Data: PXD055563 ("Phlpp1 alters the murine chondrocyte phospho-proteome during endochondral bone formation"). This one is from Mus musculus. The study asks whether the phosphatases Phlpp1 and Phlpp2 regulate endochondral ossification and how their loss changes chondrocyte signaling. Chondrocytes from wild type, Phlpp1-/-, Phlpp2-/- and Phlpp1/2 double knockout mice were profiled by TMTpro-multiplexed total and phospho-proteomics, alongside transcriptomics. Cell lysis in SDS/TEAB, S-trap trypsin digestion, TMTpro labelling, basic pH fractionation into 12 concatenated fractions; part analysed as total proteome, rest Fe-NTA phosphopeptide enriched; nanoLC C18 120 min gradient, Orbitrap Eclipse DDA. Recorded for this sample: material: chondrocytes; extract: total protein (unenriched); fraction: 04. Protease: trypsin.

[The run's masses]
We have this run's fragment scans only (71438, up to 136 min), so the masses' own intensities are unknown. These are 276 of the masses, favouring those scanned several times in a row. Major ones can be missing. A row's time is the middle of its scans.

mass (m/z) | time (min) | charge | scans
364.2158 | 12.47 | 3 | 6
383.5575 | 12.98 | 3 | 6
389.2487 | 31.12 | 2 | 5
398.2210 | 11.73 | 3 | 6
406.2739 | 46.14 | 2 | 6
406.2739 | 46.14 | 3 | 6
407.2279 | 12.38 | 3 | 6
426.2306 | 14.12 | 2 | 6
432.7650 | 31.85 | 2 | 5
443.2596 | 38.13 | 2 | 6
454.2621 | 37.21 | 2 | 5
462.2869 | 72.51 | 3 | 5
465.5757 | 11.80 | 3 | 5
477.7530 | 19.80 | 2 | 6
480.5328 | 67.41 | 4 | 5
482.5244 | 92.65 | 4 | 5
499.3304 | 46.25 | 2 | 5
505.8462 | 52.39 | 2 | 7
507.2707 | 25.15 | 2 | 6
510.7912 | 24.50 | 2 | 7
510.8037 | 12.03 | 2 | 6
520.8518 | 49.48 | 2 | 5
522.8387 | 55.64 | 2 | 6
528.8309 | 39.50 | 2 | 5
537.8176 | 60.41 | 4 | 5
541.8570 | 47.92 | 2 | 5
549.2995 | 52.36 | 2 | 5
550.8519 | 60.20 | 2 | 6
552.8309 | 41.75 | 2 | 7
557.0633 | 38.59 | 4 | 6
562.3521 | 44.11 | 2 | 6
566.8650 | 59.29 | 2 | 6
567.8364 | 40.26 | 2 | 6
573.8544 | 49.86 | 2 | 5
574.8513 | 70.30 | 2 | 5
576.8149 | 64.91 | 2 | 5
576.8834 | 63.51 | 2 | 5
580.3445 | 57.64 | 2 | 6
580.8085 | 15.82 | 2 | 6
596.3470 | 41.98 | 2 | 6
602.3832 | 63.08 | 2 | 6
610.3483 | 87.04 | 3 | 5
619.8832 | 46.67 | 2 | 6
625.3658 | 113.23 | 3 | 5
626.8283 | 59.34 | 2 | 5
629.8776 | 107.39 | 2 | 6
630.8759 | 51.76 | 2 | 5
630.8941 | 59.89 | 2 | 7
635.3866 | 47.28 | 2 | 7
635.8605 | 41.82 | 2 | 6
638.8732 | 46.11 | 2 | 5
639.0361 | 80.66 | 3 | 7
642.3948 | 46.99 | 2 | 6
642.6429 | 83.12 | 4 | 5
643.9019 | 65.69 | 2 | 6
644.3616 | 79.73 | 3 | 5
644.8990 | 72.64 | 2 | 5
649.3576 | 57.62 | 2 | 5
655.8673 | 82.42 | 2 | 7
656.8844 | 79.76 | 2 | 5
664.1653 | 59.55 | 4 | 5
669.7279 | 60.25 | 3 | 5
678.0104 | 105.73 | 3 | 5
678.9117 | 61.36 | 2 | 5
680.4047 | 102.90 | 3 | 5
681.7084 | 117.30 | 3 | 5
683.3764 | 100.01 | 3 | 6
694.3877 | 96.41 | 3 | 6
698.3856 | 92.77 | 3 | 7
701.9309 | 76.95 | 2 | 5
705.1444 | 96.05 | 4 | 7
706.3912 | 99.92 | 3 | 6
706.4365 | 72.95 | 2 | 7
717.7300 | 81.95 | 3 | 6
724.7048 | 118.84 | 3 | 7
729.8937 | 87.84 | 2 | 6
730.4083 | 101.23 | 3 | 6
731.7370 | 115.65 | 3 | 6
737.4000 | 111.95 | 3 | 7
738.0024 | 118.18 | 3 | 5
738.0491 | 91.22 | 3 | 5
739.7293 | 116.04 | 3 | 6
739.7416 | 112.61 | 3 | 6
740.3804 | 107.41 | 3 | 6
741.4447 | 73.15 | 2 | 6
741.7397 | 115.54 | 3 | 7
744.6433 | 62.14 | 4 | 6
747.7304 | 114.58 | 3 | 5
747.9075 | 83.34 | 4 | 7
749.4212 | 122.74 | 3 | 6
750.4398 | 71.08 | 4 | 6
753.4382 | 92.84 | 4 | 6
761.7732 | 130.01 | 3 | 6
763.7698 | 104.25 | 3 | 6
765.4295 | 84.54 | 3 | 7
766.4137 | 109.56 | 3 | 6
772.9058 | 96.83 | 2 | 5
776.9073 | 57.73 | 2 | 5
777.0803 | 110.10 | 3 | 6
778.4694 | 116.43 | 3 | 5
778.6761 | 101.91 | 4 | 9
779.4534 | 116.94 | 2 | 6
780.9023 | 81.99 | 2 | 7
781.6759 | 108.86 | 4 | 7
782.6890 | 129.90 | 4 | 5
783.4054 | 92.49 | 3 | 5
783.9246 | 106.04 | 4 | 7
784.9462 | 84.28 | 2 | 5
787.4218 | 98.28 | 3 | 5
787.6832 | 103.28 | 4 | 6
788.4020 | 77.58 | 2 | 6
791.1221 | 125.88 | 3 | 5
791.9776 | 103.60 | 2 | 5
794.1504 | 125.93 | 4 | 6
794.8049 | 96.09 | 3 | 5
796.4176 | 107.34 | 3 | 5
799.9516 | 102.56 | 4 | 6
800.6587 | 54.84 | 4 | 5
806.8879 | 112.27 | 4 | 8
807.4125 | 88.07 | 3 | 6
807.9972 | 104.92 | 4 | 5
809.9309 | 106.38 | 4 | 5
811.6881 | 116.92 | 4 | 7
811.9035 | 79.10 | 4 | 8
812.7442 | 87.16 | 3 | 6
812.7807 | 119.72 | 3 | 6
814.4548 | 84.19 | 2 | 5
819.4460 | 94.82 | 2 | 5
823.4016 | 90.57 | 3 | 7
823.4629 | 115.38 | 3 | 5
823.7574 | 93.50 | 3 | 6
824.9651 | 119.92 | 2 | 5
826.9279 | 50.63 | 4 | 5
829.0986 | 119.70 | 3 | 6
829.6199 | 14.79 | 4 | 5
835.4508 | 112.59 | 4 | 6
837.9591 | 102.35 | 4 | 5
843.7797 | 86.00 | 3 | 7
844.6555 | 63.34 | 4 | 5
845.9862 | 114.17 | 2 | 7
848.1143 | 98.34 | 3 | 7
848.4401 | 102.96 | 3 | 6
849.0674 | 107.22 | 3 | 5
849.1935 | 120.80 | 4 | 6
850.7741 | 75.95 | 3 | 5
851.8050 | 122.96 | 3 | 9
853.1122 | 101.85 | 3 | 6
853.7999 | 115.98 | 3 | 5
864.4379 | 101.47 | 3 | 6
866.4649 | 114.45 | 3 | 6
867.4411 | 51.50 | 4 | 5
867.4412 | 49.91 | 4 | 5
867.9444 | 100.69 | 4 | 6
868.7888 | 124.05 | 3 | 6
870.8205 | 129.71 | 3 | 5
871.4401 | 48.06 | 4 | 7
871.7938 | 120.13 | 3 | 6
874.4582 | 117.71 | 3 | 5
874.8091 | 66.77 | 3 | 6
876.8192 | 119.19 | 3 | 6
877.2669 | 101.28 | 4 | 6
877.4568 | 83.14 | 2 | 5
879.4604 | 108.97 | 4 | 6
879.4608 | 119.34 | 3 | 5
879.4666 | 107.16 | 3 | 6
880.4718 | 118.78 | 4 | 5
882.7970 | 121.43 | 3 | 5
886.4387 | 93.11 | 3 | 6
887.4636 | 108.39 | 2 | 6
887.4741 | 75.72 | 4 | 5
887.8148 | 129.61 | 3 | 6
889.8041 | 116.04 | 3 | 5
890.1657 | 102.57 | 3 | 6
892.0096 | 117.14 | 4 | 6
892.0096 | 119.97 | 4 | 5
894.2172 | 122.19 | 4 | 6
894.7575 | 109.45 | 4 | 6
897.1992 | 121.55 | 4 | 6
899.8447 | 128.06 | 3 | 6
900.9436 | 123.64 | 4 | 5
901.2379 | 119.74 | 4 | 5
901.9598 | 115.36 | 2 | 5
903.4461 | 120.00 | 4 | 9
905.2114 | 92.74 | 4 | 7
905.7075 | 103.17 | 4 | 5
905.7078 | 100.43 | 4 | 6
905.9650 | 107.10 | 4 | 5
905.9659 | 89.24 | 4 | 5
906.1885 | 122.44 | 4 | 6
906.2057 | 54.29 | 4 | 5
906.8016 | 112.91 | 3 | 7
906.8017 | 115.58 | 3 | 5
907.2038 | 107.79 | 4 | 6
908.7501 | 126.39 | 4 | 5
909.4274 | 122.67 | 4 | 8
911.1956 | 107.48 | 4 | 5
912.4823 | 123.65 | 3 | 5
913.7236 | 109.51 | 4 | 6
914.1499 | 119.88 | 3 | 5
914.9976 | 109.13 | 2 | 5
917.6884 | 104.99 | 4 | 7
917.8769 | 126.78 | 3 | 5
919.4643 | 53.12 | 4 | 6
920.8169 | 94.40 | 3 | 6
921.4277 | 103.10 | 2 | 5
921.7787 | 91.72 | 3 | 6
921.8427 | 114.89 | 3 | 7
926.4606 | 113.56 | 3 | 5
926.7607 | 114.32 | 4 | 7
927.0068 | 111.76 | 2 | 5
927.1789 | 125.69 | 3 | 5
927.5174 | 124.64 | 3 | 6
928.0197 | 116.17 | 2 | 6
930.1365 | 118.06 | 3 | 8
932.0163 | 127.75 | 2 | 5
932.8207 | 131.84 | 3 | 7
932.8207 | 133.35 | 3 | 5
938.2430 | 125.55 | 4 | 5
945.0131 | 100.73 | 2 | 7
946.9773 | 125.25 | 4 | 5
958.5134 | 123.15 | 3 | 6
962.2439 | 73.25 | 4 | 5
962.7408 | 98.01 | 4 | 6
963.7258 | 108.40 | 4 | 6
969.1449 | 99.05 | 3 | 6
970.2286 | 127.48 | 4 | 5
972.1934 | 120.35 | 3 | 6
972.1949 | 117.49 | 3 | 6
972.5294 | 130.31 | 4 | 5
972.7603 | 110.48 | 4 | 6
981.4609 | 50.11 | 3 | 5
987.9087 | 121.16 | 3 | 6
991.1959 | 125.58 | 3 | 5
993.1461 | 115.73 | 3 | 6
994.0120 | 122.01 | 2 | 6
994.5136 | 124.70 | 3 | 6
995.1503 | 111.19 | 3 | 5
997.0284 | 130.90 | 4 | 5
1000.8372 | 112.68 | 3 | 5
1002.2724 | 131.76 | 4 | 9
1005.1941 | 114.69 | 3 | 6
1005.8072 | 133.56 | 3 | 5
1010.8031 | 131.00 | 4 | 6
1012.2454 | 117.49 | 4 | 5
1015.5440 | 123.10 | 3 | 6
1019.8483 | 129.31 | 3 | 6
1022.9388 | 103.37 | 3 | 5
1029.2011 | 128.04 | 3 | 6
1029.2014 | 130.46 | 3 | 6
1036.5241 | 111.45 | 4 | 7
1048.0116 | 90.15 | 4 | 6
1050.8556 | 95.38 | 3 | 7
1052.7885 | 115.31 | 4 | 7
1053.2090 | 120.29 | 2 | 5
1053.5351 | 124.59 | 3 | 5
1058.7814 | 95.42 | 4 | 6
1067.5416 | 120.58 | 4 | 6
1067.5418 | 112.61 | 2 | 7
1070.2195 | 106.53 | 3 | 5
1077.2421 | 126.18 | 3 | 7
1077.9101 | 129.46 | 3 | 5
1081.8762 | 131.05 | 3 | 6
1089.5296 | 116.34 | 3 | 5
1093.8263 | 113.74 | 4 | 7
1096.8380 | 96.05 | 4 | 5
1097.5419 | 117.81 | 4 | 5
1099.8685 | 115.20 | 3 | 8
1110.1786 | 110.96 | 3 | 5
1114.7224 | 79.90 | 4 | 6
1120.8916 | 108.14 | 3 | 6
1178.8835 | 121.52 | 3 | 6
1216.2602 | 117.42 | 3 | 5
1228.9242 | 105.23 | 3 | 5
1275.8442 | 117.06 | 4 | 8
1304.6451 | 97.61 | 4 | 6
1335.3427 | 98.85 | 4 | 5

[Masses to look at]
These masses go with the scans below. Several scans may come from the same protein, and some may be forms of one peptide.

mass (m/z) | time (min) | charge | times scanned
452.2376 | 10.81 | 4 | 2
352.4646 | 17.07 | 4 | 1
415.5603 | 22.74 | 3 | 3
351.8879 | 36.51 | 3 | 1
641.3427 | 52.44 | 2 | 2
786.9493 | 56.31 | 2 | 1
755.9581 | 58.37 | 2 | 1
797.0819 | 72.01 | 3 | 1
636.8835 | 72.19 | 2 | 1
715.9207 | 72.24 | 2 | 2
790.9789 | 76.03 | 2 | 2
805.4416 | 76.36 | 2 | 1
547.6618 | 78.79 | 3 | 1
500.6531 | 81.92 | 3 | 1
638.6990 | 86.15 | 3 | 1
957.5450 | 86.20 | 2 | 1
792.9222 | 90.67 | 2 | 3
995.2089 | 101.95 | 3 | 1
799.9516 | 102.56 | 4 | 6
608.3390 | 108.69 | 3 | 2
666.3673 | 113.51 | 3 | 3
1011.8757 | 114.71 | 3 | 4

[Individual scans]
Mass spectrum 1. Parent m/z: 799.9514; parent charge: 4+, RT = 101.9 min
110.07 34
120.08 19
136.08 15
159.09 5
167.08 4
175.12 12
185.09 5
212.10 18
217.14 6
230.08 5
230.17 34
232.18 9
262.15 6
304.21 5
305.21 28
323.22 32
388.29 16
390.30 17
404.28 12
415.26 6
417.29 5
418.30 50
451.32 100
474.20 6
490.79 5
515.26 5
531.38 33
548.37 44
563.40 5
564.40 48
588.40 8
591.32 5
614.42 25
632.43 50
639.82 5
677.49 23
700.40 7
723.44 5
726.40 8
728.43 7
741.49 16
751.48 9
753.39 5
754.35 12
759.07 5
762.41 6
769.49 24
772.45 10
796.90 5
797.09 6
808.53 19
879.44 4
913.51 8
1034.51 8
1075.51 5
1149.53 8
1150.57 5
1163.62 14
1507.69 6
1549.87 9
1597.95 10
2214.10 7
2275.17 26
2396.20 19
Marked peaks: none
Best match: no peptide assigned

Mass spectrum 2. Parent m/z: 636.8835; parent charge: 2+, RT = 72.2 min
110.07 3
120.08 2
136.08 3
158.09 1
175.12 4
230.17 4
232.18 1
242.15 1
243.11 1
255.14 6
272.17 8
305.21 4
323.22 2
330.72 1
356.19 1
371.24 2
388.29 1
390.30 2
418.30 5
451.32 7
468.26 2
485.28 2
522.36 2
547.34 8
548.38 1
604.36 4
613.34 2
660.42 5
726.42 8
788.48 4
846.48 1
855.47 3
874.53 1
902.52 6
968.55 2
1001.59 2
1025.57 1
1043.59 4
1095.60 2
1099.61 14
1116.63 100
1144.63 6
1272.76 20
Marked peaks:
y1: 175.12
y2: 272.17
y3: 371.24
y4: 485.28
y5: 613.34
y6: 726.42
y7: 855.47
b1: 418.30
b2: 547.34
b3: 660.42
b4: 788.48
b5: 902.52
b6: 1001.59
y1-NH3: 158.09
y2-NH3: 255.14
y4-NH3: 468.26
a1: 390.30
a5: 874.53
precursor: 1272.76
LQN internal: 356.19
tag ion: 305.21
Best match: [TMTpro]-LELQNVPR
Estimated probability: 99%
Alternative assignments: nothing close
Source protein: tRNA (uracil-5-)-methyltransferase homolog A (Trmt2a, Q8BNV1)

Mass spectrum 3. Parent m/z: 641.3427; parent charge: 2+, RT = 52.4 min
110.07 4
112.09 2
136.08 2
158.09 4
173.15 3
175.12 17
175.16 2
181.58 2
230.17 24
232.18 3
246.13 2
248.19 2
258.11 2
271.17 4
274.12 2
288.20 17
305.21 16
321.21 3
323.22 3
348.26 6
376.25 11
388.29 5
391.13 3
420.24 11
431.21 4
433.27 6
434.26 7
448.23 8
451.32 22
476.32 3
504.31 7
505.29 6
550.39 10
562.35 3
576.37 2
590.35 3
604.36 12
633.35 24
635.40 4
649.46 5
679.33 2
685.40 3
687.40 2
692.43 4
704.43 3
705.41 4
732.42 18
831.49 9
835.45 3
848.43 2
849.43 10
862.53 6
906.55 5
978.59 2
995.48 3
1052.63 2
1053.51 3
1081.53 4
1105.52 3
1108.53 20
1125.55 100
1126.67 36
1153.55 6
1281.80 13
Marked peaks:
y1: 175.12
y2: 288.20
y3: 448.23
y7: 848.43
b1: 434.26
b2: 505.29
b3: 604.36
b4: 705.41
y1-NH3: 158.09
y2-NH3: 271.17
y3-NH3: 431.21
b4-H2O: 687.40
a3: 576.37
immonium R-NH3: 112.09
tag ion: 305.21
Best match: [TMTpro]-EAVTEC[Carbamidomethyl]LR
Estimated probability: 99%
Alternative assignments: nothing close
Source protein: Glycerophosphodiester phosphodiesterase 1 (Gde1, Q9JL56)
Probably mixed in: [TMTpro]-AGAEVVK[TMTpro], 2+, precursor 641.40. Ions: b2 433.27, y1 451.32, b3 504.31, y2 550.39, b4 633.35, y3 649.46, b5 732.42, b6 831.49, y6 906.55

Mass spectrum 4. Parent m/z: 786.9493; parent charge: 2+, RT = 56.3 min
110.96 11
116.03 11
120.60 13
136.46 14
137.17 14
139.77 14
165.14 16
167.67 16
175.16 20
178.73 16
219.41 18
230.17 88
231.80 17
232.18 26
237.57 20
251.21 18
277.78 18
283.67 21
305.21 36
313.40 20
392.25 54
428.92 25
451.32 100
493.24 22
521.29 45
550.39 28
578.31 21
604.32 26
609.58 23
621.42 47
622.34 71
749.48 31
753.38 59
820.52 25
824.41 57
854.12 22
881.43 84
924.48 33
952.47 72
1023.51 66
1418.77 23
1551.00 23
Marked peaks:
y1: 451.32
y2: 550.39
y3: 621.42
y5: 749.48
y6: 820.52
b1: 392.25
b2: 521.29
b3: 622.34
b4: 753.38
b5: 824.41
b6: 881.43
b7: 952.47
b8: 1023.51
b3-H2O: 604.32
a7: 924.48
tag ion: 305.21
Best match: [TMTpro]-SETMAGAAVK[TMTpro]
Estimated probability: 99%
Alternative assignments: nothing close
Source protein: NAD(P)H-hydrate epimerase (Naxe, Q8K4Z3)

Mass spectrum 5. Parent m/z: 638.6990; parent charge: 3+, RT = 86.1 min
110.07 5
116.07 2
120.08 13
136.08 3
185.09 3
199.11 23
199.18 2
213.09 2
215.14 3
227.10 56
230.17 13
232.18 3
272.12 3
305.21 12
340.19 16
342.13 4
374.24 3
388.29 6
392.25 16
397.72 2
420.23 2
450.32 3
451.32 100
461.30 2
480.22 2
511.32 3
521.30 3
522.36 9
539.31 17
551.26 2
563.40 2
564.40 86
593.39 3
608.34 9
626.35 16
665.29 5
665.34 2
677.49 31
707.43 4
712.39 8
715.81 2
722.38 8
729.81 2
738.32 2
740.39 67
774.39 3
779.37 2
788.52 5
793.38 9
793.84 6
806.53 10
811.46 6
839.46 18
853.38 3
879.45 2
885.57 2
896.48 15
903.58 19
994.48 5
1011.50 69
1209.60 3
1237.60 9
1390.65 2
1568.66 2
Marked peaks:
y1: 451.32
y2: 564.40
y3: 677.49
y4: 806.53
y5: 903.58
b1: 392.25
b2: 539.31
b3: 626.35
b4: 740.39
b5: 839.46
b6: 896.48
b7: 1011.50
b9: 1237.60
y4-H2O: 788.52
y5-H2O: 885.57
b2-H2O: 521.30
b3-H2O: 608.34
b4-H2O: 722.38
b6-NH3: 879.45
b7-NH3: 994.48
a2: 511.32
a4: 712.39
a5: 811.46
a9: 1209.60
DP-CO internal: 185.09
PE-CO internal: 199.11
DP internal: 213.09
PE internal: 227.10
VGD internal: 272.12
PEI internal: 340.19
DPE internal: 342.13
immonium F: 120.08
tag ion: 305.21
Best match: [TMTpro]-SFSNVGDPEIIK[TMTpro]
Estimated probability: 99%
Alternative assignments: nothing close
Source protein: Nardilysin (Nrdc, Q8BHG1)

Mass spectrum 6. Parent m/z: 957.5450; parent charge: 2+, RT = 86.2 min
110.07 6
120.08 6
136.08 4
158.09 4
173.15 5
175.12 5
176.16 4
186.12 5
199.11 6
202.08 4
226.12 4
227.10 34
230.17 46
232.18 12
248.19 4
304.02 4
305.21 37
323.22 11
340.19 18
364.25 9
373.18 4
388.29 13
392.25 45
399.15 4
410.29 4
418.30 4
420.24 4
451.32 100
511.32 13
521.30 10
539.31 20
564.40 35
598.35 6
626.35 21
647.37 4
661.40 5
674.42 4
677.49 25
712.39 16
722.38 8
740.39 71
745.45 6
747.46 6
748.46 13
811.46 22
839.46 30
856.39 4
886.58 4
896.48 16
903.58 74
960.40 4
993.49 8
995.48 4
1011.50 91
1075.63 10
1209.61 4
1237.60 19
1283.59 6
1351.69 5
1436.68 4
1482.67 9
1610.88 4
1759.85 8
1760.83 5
The same neutral mass as scan 5, at another charge and at about the same time. Recurring here: that scan's b5, b6, b7, b9, y1, y2, y3 and y5.
Marked peaks:
y1: 451.32
y2: 564.40
y3: 677.49
y5: 903.58
y7: 1075.63
b1: 392.25
b2: 539.31
b3: 626.35
b4: 740.39
b5: 839.46
b6: 896.48
b7: 1011.50
b9: 1237.60
b2-H2O: 521.30
b4-H2O: 722.38
b7-H2O: 993.49
a1: 364.25
a2: 511.32
a3: 598.35
a4: 712.39
a5: 811.46
a9: 1209.61
PE-CO internal: 199.11
SN internal: 202.08
PE internal: 227.10
PEI internal: 340.19
GDPE internal: 399.15
immonium F: 120.08
tag ion: 305.21
Best match: [TMTpro]-SFSNVGDPEIIK[TMTpro]
Estimated probability: 99%
Alternative assignments: nothing close
Source protein: Nardilysin (Nrdc, Q8BHG1)

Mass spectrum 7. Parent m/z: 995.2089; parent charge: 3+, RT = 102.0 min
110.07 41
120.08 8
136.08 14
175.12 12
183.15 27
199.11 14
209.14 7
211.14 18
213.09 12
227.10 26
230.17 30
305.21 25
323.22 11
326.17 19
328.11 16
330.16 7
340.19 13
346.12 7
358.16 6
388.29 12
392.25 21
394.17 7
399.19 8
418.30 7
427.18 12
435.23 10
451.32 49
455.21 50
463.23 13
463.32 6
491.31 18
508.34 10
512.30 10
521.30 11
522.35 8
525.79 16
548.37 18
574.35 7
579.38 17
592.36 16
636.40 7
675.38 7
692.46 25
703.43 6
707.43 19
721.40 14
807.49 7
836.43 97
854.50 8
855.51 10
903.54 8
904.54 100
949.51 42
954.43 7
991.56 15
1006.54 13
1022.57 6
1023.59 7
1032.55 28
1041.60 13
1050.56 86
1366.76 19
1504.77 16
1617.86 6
Marked peaks:
y1: 451.32
y2: 579.38
y3: 692.46
y4: 807.49
y5: 904.54
y6: 1041.60
y6^2: 521.30
y9: 1366.76
b1: 392.25
b2: 491.31
b3: 592.36
b4: 721.40
b5: 836.43
b6: 949.51
b7: 1050.56
b11: 1504.77
b12: 1617.86
y6-H2O: 1023.59
y6-H2O^2: 512.30
y9-NH3^2: 675.38
b3-H2O: 574.35
b7-H2O: 1032.55
a2: 463.32
a7: 1022.57
PI-CO internal: 183.15
TP internal: 199.11
PI internal: 211.14
PD internal: 213.09
PE internal: 227.10
DIP internal: 326.17
TED-H2O internal: 328.11
VTE internal: 330.16
PIE internal: 340.19
TED internal: 346.12
EDL internal: 358.16
PIED internal: 455.21
PEVH internal: 463.23
immonium H: 110.07
tag ion: 305.21
Best match: [TMTpro]-SVTEDLTPIEDIPEVHPDLQK[TMTpro]
Estimated probability: 99%
Alternative assignments: nothing close
Source protein: ATP-dependent RNA helicase DDX51 (Ddx51, Q6P9R1)

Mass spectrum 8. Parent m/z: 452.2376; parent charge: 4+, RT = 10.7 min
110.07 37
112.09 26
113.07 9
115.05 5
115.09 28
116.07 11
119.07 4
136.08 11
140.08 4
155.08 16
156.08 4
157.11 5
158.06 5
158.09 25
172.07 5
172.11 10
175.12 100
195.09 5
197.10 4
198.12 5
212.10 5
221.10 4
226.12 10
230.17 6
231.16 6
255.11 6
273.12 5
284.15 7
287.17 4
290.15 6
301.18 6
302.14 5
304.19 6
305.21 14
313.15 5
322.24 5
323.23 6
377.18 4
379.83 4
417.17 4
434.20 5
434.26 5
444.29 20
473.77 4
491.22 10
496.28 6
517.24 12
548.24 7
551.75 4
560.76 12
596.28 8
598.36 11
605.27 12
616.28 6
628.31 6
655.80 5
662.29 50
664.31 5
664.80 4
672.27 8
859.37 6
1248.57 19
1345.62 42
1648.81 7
Marked peaks:
y1: 175.12
y2: 290.15
y3: 377.18
y4: 434.20
y5: 491.22
y6: 548.24
y7: 605.27
y8: 662.29
y12^2: 517.24
y13^2: 560.76
y14^2: 596.28
y15: 1248.57
y16: 1345.62
b1^2: 231.16
y1-H2O: 157.11
y1-NH3: 158.09
y2-NH3: 273.12
y4-NH3: 417.17
y13-H2O^2: 551.75
y15-NH3^2: 616.28
y16-H2O^2: 664.31
y16-NH3^2: 664.80
b3-NH3: 598.36
GG internal: 115.05
PG internal: 155.08
GGG internal: 172.07
PGA internal: 226.12
PGAS internal: 313.15
immonium R-NH3: 112.09
tag ion: 305.21
Best match: [TMTpro]-RPGASSGGR[Methyl]GGGGGSDR
Estimated probability: 85%
Alternative assignments: nothing close
Source protein: Transmembrane protein 214 (Tmem214, Q8BM55)

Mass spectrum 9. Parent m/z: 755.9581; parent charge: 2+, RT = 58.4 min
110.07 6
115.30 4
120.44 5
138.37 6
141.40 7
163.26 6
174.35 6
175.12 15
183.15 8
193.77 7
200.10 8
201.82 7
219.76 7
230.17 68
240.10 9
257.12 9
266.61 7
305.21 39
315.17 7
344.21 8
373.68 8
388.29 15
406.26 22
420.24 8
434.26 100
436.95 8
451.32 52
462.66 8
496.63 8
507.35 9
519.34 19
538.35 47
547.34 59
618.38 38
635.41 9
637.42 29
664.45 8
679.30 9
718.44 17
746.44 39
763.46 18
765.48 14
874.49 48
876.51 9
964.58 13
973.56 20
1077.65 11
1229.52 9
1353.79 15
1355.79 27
Marked peaks:
y1: 451.32
y2: 538.35
y3: 637.42
y4: 765.48
y6: 964.58
y7: 1077.65
b1: 434.26
b2: 547.34
b3: 618.38
b4: 746.44
b5: 874.49
b6: 973.56
y5-NH3: 876.51
a1: 406.26
a2: 519.34
a4: 718.44
AQ internal: 200.10
QQ internal: 257.12
QVS internal: 315.17
tag ion: 305.21
Best match: [TMTpro]-ELAQQVSK[TMTpro]
Estimated probability: 99%
Alternative assignments: nothing close
Source protein: ATP-dependent RNA helicase DDX51 (Ddx51, Q6P9R1)

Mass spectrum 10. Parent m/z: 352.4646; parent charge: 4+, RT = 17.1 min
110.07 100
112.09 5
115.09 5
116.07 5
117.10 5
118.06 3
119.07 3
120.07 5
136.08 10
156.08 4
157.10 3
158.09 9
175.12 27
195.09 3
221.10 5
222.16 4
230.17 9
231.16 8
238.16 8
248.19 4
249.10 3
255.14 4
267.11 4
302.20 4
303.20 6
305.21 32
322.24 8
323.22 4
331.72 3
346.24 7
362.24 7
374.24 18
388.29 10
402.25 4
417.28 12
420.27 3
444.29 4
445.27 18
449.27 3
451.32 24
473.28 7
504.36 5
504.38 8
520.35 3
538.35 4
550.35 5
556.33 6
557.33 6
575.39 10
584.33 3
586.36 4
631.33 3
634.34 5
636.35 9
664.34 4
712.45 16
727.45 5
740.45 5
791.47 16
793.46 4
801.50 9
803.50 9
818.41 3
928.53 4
Marked peaks:
y1: 451.32
y2: 538.35
b1^2: 231.16
b3^2: 302.20
b4: 740.45
b3-NH3: 586.36
a2: 504.36
a3: 575.39
a4: 712.45
immonium H: 110.07
immonium R-NH3: 112.09
tag ion: 305.21
Best match: [TMTpro]-RAAHESK[TMTpro]
Estimated probability: 99%
Alternative assignments: nothing close
Source protein: Importin-7 (Ipo7, Q9EPL8)

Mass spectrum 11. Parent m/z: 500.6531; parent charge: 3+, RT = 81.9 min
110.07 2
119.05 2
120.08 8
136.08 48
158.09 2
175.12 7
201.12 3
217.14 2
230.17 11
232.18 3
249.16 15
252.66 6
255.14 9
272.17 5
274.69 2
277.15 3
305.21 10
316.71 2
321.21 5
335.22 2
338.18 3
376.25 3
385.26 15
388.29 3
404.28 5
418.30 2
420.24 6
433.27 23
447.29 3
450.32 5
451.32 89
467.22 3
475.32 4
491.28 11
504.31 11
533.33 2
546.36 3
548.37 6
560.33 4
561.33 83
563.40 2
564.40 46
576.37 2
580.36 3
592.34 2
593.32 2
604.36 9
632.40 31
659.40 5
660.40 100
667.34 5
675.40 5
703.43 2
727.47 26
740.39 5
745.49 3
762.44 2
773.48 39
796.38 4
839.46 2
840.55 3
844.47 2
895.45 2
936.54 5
Marked peaks:
y1: 451.32
y2: 564.40
y3: 727.47
y4: 840.55
b1: 433.27
b2: 504.31
b3: 561.33
b4: 660.40
b5: 773.48
b6: 936.54
a3: 533.33
a4: 632.40
a5: 745.49
IY-CO internal: 249.16
IY internal: 277.15
immonium Y: 136.08
tag ion: 305.21
Best match: [TMTpro]-QAGVIYLK[TMTpro]
Estimated probability: 99%
Alternative assignments: nothing close
Source protein: Importin-7 (Ipo7, Q9EPL8)

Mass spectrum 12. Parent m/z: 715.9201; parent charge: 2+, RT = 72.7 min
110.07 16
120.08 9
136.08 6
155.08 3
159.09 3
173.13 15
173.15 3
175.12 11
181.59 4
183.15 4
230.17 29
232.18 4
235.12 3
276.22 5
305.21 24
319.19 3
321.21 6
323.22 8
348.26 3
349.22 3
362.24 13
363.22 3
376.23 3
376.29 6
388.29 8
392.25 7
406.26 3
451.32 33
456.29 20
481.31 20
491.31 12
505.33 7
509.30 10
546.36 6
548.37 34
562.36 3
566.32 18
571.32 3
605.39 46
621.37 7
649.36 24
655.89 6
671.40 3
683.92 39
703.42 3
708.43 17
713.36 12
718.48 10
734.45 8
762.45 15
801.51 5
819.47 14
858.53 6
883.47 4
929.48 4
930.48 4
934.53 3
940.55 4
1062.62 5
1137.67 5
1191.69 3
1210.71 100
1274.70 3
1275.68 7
Marked peaks:
y1: 451.32
y2: 548.37
y3: 605.39
y4: 718.48
b1: 362.24
b2: 509.30
b3: 566.32
b4: 713.36
b6: 883.47
y5-CH4SO: 801.51
y6-CH4SO: 858.53
b4-CH4SO: 649.36
b5-CH4SO: 762.45
b6-CH4SO: 819.47
a2: 481.31
precursor-CH4SO^2: 683.92
immonium F: 120.08
tag ion: 305.21
Best match: [TMTpro]-GFGM[Oxidation]IGPK[TMTpro]
Estimated probability: 99%
Alternative assignments: nothing close
Source protein: Transmembrane protein 214 (Tmem214, Q8BM55)

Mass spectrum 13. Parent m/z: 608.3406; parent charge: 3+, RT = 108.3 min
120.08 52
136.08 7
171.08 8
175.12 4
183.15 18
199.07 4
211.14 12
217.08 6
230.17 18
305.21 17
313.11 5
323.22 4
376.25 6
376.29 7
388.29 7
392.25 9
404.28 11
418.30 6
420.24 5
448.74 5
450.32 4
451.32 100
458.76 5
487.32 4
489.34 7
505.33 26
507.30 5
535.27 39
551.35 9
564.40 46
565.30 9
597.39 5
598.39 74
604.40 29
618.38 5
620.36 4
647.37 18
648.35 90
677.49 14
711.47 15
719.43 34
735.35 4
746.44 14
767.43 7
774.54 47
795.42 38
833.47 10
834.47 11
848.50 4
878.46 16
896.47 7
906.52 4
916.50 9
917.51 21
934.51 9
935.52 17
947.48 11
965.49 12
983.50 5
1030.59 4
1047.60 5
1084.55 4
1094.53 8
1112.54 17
Marked peaks:
y1: 451.32
y2: 598.39
y3: 711.47
b1: 420.24
b2: 535.27
b3: 648.35
b4: 795.42
b5: 896.47
b6: 983.50
b7: 1112.54
b5-H2O: 878.46
b6-H2O: 965.49
b7-H2O: 1094.53
a1: 392.25
a3: 620.36
a4: 767.43
a7: 1084.55
SE-H2O internal: 199.07
SE internal: 217.08
immonium F: 120.08
tag ion: 305.21
Best match: [TMTpro]-DDLFTSEIFK[TMTpro]
Estimated probability: 99%
Alternative assignments: nothing close
Source protein: tRNA (uracil-5-)-methyltransferase homolog A (Trmt2a, Q8BNV1)
Probably mixed in: [TMTpro]-SLVDNTLPLLK[TMTpro], 3+, precursor 607.72. Ions: b2 505.33, y2 564.40, b3 604.40, y3 677.49, b4 719.43, y4 774.54, b5 833.47, b6 934.51, b7 1047.60

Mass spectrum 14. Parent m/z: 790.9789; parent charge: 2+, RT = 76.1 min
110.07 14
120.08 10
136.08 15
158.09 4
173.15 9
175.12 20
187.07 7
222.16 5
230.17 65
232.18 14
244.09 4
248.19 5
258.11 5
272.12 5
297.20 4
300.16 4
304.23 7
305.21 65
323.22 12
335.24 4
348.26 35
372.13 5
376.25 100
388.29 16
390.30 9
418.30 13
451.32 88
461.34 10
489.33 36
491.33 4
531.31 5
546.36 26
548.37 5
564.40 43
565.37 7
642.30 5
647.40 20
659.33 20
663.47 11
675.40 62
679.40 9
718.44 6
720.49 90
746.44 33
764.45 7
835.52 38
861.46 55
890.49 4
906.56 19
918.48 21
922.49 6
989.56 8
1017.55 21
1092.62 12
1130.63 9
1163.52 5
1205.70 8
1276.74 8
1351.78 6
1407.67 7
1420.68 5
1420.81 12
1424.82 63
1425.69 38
Marked peaks:
y1: 451.32
y2: 564.40
y3: 663.47
y4: 720.49
y5: 835.52
y6: 906.56
y8: 1092.62
y9: 1205.70
b1: 376.25
b2: 489.33
b3: 546.36
b4: 675.40
b5: 746.44
b6: 861.46
b7: 918.48
b8: 1017.55
b9: 1130.63
a1: 348.26
a2: 461.34
a4: 647.40
a5: 718.44
a7: 890.49
a8: 989.56
GE internal: 187.07
AN[Deamidated]G internal: 244.09
GEA internal: 258.11
N[Deamidated]GV internal: 272.12
LGE internal: 300.16
tag ion: 305.21
Best match: [TMTpro]-ALGEAN[Deamidated]GVLK[TMTpro]
Estimated probability: 99%
Alternative assignments: nothing close
Source protein: Transmembrane protein 214 (Tmem214, Q8BM55)

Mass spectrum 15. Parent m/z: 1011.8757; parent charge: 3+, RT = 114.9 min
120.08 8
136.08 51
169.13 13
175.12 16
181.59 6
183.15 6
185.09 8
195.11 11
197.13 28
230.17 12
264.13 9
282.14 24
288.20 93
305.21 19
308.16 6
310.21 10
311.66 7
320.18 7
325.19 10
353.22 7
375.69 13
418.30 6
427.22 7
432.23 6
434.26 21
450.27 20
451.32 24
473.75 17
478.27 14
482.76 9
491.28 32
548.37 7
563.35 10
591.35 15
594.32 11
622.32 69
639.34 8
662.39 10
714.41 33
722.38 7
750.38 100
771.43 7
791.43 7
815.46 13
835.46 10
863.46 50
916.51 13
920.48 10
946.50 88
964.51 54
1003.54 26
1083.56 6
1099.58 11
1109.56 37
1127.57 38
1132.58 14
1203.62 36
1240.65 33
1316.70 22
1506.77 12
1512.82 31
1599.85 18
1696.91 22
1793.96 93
Marked peaks:
y1: 175.12
y2: 288.20
y6: 714.41
y7: 815.46
y8: 916.51
y9: 1003.54
y10: 1132.58
y11: 1203.62
y12: 1316.70
y14: 1512.82
y15: 1599.85
y16: 1696.91
y17: 1793.96
b1: 434.26
b2: 491.28
b3: 622.32
b4: 750.38
b5: 863.46
b6: 964.51
b7: 1127.57
b8: 1240.65
y15-H2O^2: 791.43
b6-H2O: 946.50
b7-H2O: 1109.56
a3: 594.32
a4: 722.38
a5: 835.46
a7: 1099.58
PV-CO internal: 169.13
PS internal: 185.09
PP internal: 195.11
PV internal: 197.13
PPS-H2O internal: 264.13
PPS internal: 282.14
PVL internal: 310.21
PITD internal: 427.22
PPSPV internal: 478.27
PPSPVL internal: 591.35
immonium Y: 136.08
tag ion: 305.21
Best match: [TMTpro]-EGMQLTYLPPSPVLAESTTPITDIR
Estimated probability: 99%
Alternative assignments: nothing close
Source protein: Nardilysin (Nrdc, Q8BHG1)

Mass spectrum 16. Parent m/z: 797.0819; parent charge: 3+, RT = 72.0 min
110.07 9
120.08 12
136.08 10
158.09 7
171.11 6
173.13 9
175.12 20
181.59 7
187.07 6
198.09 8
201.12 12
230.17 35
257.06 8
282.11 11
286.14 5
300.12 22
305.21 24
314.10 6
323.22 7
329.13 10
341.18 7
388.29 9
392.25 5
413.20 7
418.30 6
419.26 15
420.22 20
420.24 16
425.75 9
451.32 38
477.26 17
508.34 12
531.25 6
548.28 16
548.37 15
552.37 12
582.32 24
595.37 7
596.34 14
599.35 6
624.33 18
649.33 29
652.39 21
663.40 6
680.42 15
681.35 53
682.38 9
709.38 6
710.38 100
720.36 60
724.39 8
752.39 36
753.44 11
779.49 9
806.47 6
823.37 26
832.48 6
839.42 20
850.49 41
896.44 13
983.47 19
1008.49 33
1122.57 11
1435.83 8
Marked peaks:
y1: 451.32
y2: 508.34
y3: 595.37
y4: 652.39
y5: 753.44
y6: 850.49
y6^2: 425.75
b2: 419.26
b3: 582.32
b4: 710.38
b8: 1122.57
y6-H2O: 832.48
a4: 682.38
PSD-H2O internal: 282.11
PSD internal: 300.12
PSDL internal: 413.20
immonium Y: 136.08
tag ion: 305.21
Best match: [TMTpro]-GGYQPSDLC[Carbamidomethyl]VSAPTGSGK[TMTpro]
Estimated probability: 99%
Alternative assignments: nothing close
Source protein: ATP-dependent RNA helicase DDX51 (Ddx51, Q6P9R1)

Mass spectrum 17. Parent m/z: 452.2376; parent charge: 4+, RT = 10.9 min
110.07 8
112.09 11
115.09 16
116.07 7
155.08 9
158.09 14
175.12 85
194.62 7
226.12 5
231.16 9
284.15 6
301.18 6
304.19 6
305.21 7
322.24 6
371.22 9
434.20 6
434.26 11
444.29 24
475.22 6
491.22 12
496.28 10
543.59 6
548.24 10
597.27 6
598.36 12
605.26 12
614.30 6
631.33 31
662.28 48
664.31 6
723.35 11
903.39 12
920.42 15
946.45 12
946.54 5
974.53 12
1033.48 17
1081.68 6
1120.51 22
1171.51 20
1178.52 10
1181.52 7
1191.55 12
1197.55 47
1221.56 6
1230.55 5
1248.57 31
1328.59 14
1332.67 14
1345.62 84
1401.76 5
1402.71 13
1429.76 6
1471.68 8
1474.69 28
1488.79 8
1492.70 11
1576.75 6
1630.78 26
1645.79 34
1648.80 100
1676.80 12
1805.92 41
The same precursor as scan 8 and at about the same time. Shared peaks include that scan's y1, y4, y5, y6, y7, y8, y15 and y16.
Marked peaks:
y1: 175.12
y4: 434.20
y5: 491.22
y6: 548.24
y7: 605.26
y8: 662.28
y11: 946.45
y12: 1033.48
y13: 1120.51
y14: 1191.55
y15: 1248.57
y16: 1345.62
b1^2: 231.16
b8: 974.53
b14: 1429.76
y1-NH3: 158.09
y15-H2O: 1230.55
y16-NH3: 1328.59
y16-H2O^2: 664.31
b3-NH3: 598.36
a8: 946.54
a14: 1401.76
precursor: 1805.92
PGA internal: 226.12
immonium R-NH3: 112.09
tag ion: 305.21
Best match: [TMTpro]-RPGASSGGR[Methyl]GGGGGSDR
Estimated probability: 90%
Alternative assignments: nothing close
Source protein: Transmembrane protein 214 (Tmem214, Q8BM55)

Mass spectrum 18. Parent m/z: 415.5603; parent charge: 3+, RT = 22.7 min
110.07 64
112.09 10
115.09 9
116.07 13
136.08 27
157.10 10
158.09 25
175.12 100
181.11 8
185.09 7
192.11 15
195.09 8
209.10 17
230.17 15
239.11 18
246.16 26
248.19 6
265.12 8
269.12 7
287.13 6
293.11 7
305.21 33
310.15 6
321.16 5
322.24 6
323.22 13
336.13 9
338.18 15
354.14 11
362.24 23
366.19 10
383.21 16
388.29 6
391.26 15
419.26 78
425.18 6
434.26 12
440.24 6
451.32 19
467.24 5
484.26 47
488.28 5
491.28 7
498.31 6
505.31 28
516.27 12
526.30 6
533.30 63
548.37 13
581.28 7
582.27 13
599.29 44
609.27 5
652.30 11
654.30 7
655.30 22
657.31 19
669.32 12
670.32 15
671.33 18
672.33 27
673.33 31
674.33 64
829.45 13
Marked peaks:
y1: 175.12
y2: 246.16
y3: 383.21
y3^2: 192.11
y4: 484.26
y5: 599.29
b1: 419.26
b2: 533.30
y1-NH3: 158.09
y3-NH3: 366.19
y4-NH3: 467.24
y5-H2O: 581.28
y5-NH3: 582.27
b2-NH3: 516.27
a1: 391.26
a2: 505.31
HA-CO internal: 181.11
HA internal: 209.10
TH internal: 239.11
THA internal: 310.15
DTH-H2O internal: 336.13
DTH internal: 354.14
DTHA internal: 425.18
immonium H: 110.07
immonium R-NH3: 112.09
tag ion: 305.21
Best match: [TMTpro]-NNIDTHAR
Estimated probability: 99%
Alternative assignments: nothing close
Source protein: Nardilysin (Nrdc, Q8BHG1)

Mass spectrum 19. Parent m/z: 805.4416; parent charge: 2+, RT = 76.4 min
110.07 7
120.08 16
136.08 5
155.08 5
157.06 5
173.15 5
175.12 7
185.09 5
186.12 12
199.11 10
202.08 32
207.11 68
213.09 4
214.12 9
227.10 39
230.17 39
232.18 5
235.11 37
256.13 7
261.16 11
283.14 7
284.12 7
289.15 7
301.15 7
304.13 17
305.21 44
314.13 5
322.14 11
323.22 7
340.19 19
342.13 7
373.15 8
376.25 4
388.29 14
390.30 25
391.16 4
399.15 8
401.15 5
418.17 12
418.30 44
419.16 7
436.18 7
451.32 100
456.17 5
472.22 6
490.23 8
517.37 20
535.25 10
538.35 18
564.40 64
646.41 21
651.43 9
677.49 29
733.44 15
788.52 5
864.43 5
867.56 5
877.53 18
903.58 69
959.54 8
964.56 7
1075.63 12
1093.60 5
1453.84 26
Against scan 5, this peptide measures about 304.21 Da lighter. Recurring here: that scan's y1, y2, y3 and y5. Moved by the same mass: scan 5's b2 to 235.11, b3 to 322.14, b4 to 436.18, b5 to 535.25.
Marked peaks:
y1: 451.32
y2: 564.40
y3: 677.49
y5: 903.58
y7: 1075.63
b2: 235.11
b3: 322.14
b4: 436.18
b5: 535.25
y4-H2O: 788.52
b3-H2O: 304.13
b4-H2O: 418.17
b4-NH3: 419.16
a2: 207.11
DP-CO internal: 185.09
NV-CO internal: 186.12
PE-CO internal: 199.11
SN internal: 202.08
DP internal: 213.09
NV internal: 214.12
PE internal: 227.10
SNV-H2O internal: 283.14
SNV internal: 301.15
PEI internal: 340.19
DPE internal: 342.13
GDPE internal: 399.15
immonium F: 120.08
tag ion: 305.21
Best match: SFSNVGDPEIIK[TMTpro]
Estimated probability: 99%
Alternative assignments: nothing close
Source protein: Nardilysin (Nrdc, Q8BHG1)

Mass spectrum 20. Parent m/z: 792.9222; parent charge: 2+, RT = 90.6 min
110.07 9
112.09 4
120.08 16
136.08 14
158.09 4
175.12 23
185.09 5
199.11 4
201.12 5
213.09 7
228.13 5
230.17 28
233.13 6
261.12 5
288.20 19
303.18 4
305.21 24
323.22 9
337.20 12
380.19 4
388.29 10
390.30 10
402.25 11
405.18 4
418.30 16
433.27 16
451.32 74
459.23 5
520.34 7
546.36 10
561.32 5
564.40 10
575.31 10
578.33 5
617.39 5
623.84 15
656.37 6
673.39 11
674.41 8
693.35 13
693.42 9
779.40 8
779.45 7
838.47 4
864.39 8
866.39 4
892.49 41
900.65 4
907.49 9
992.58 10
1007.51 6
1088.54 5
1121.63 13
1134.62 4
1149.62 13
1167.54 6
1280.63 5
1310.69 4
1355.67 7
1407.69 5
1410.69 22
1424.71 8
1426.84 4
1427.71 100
Marked peaks:
y1: 175.12
y3: 402.25
y6: 779.40
y7: 892.49
y8: 1007.51
y9: 1167.54
b1: 418.30
b2: 578.33
b3: 693.35
b5: 907.49
y1-NH3: 158.09
a1: 390.30
FEQ internal: 405.18
immonium R-NH3: 112.09
immonium F: 120.08
tag ion: 305.21
Best match: [TMTpro]-LC[Carbamidomethyl]DLTFEQVR
Estimated probability: 99%
Alternative assignments: nothing close
Source protein: Glycerophosphodiester phosphodiesterase 1 (Gde1, Q9JL56)

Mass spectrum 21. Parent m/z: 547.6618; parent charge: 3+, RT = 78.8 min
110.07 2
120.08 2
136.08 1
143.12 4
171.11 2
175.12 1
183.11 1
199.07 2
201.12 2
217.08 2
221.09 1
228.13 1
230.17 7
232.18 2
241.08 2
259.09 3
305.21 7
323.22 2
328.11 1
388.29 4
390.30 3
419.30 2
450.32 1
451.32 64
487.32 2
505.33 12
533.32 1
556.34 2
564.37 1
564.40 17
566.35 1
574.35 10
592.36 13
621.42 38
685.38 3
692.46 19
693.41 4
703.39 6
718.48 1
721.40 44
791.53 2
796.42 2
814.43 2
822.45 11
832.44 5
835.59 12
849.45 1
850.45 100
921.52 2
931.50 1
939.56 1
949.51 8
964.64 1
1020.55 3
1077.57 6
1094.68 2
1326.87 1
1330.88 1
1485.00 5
Marked peaks:
y1: 451.32
y2: 564.40
y3: 621.42
y4: 692.46
y5: 791.53
b2: 505.33
b3: 592.36
b4: 721.40
b5: 850.45
b6: 949.51
b7: 1020.55
b8: 1077.57
b2-H2O: 487.32
b3-H2O: 574.35
b4-H2O: 703.39
b5-H2O: 832.44
b6-H2O: 931.50
a1: 390.30
a3: 564.37
a4: 693.41
a5: 822.45
a6: 921.52
VA-CO internal: 143.12
VA internal: 171.11
SE-H2O internal: 199.07
SE internal: 217.08
VAG internal: 228.13
EE-H2O internal: 241.08
EE internal: 259.09
tag ion: 305.21
Best match: [TMTpro]-LSSEEVAGLK[TMTpro]
Estimated probability: 99%
Alternative assignments: nothing close
Source protein: tRNA (uracil-5-)-methyltransferase homolog A (Trmt2a, Q8BNV1)

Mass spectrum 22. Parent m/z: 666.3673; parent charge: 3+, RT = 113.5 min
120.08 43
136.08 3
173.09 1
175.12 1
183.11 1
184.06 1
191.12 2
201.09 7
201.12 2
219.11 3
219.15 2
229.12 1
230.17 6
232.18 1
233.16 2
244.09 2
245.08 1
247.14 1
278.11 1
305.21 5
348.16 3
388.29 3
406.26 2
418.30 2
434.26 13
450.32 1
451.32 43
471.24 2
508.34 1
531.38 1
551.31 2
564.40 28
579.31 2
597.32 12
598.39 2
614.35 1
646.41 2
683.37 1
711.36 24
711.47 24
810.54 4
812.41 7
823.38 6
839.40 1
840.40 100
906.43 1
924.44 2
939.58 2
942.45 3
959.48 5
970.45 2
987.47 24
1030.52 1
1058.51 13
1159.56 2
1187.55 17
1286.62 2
Marked peaks:
y1: 451.32
y2: 564.40
y3: 711.47
y4: 810.54
y5: 939.58
b1: 434.26
b2: 597.32
b3: 711.36
b4: 840.40
b5: 987.47
b6: 1058.51
b7: 1187.55
b8: 1286.62
b2-H2O: 579.31
b4-NH3: 823.38
b5-NH3: 970.45
a1: 406.26
a3: 683.37
a4: 812.41
a5: 959.48
a6: 1030.52
a7: 1159.56
AE-CO internal: 173.09
FA-CO internal: 191.12
AE internal: 201.09
EV-CO internal: 201.12
FA internal: 219.11
VF-CO internal: 219.15
EV internal: 229.12
NE internal: 244.09
VF internal: 247.14
YN internal: 278.11
EFA internal: 348.16
immonium F: 120.08
immonium Y: 136.08
tag ion: 305.21
Best match: [TMTpro]-EYNEFAEVFLK[TMTpro]
Estimated probability: 99%
Alternative assignments: nothing close
Source protein: Importin-7 (Ipo7, Q9EPL8)

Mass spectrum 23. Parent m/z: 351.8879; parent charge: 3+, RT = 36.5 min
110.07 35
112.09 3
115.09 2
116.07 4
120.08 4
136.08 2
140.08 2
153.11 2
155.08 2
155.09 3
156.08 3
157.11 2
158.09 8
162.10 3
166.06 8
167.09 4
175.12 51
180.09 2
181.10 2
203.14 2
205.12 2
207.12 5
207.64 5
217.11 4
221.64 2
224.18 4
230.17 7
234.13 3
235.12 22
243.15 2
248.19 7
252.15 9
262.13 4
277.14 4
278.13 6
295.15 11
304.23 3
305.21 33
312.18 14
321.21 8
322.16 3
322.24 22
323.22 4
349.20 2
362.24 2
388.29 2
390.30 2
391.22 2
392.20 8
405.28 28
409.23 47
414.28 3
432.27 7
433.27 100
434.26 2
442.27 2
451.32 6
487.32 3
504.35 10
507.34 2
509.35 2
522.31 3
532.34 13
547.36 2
Marked peaks:
y1: 175.12
y2: 312.18
y3: 409.23
y3^2: 205.12
y4: 522.31
b1: 362.24
b3: 532.34
y1-H2O: 157.11
y1-NH3: 158.09
y2-NH3: 295.15
y3-H2O: 391.22
y3-NH3: 392.20
a3: 504.35
immonium H: 110.07
immonium R-NH3: 112.09
tag ion: 305.21
Best match: [TMTpro]-GVALPHR
Estimated probability: 85%
Alternative assignments: [TMTpro]-GAVLPHR (prob. 5%)
The peaks leave doubt about the order of one residue pair.
Source protein: Luciferin 4-monooxygenase (Q3U139)

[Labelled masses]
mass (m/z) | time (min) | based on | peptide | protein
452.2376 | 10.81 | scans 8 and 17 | [TMTpro]-RPGASSGGR[Methyl]GGGGGSDR | Tmem214
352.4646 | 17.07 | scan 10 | [TMTpro]-RAAHESK[TMTpro] | Ipo7
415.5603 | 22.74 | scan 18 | [TMTpro]-NNIDTHAR | Nrdc
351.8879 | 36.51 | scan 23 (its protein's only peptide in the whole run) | [TMTpro]-GVALPHR | Luciferin 4-monooxygenase (Q3U139) (rests on one peptide)
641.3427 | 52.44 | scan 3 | [TMTpro]-EAVTEC[Carbamidomethyl]LR | Gde1
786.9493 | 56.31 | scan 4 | [TMTpro]-SETMAGAAVK[TMTpro] | Naxe
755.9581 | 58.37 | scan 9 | [TMTpro]-ELAQQVSK[TMTpro] | Ddx51
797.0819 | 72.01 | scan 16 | [TMTpro]-GGYQPSDLC[Carbamidomethyl]VSAPTGSGK[TMTpro] | Ddx51
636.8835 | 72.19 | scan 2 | [TMTpro]-LELQNVPR | Trmt2a
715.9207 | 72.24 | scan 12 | [TMTpro]-GFGM[Oxidation]IGPK[TMTpro] | Tmem214
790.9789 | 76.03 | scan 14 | [TMTpro]-ALGEAN[Deamidated]GVLK[TMTpro] | Tmem214
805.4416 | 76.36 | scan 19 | SFSNVGDPEIIK[TMTpro] | Nrdc
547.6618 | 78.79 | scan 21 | [TMTpro]-LSSEEVAGLK[TMTpro] | Trmt2a
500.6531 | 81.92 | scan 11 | [TMTpro]-QAGVIYLK[TMTpro] | Ipo7
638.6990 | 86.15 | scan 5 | [TMTpro]-SFSNVGDPEIIK[TMTpro] | Nrdc
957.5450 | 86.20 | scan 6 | [TMTpro]-SFSNVGDPEIIK[TMTpro] | Nrdc
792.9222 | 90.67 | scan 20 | [TMTpro]-LC[Carbamidomethyl]DLTFEQVR | Gde1
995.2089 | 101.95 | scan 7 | [TMTpro]-SVTEDLTPIEDIPEVHPDLQK[TMTpro] | Ddx51
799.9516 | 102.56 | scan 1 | unknown | -
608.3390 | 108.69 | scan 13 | [TMTpro]-DDLFTSEIFK[TMTpro] | Trmt2a
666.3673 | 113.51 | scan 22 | [TMTpro]-EYNEFAEVFLK[TMTpro] | Ipo7
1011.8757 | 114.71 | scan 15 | [TMTpro]-EGMQLTYLPPSPVLAESTTPITDIR | Nrdc

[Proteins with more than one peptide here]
- Scans 2, 13 and 21: 3 peptides of tRNA (uracil-5-)-methyltransferase homolog A (Trmt2a, Q8BNV1). These scans cover residues 55-72 and 327-336 of its 613 residues.
- Scans 3 and 20: 2 peptides of Glycerophosphodiester phosphodiesterase 1 (Gde1, Q9JL56). These scans cover residues 126-135 and 159-166 of its 331 residues.
- Scans 5, 6, 15, 18 and 19: 3 peptides of Nardilysin (Nrdc, Q8BHG1). These scans cover residues 91-102, 369-376 and 1121-1145 of its 1161 residues.
- Scans 7, 9 and 16: 3 peptides of ATP-dependent RNA helicase DDX51 (Ddx51, Q6P9R1). These scans cover residues 163-183, 217-234 and 264-271 of its 639 residues.
- Scans 8, 12, 14 and 17: 3 peptides of Transmembrane protein 214 (Tmem214, Q8BM55). These scans cover residues 19-35, 37-46 and 311-318 of its 687 residues.
- Scans 10, 11 and 22: 3 peptides of Importin-7 (Ipo7, Q9EPL8). These scans cover residues 54-61, 284-294 and 1003-1009 of its 1038 residues.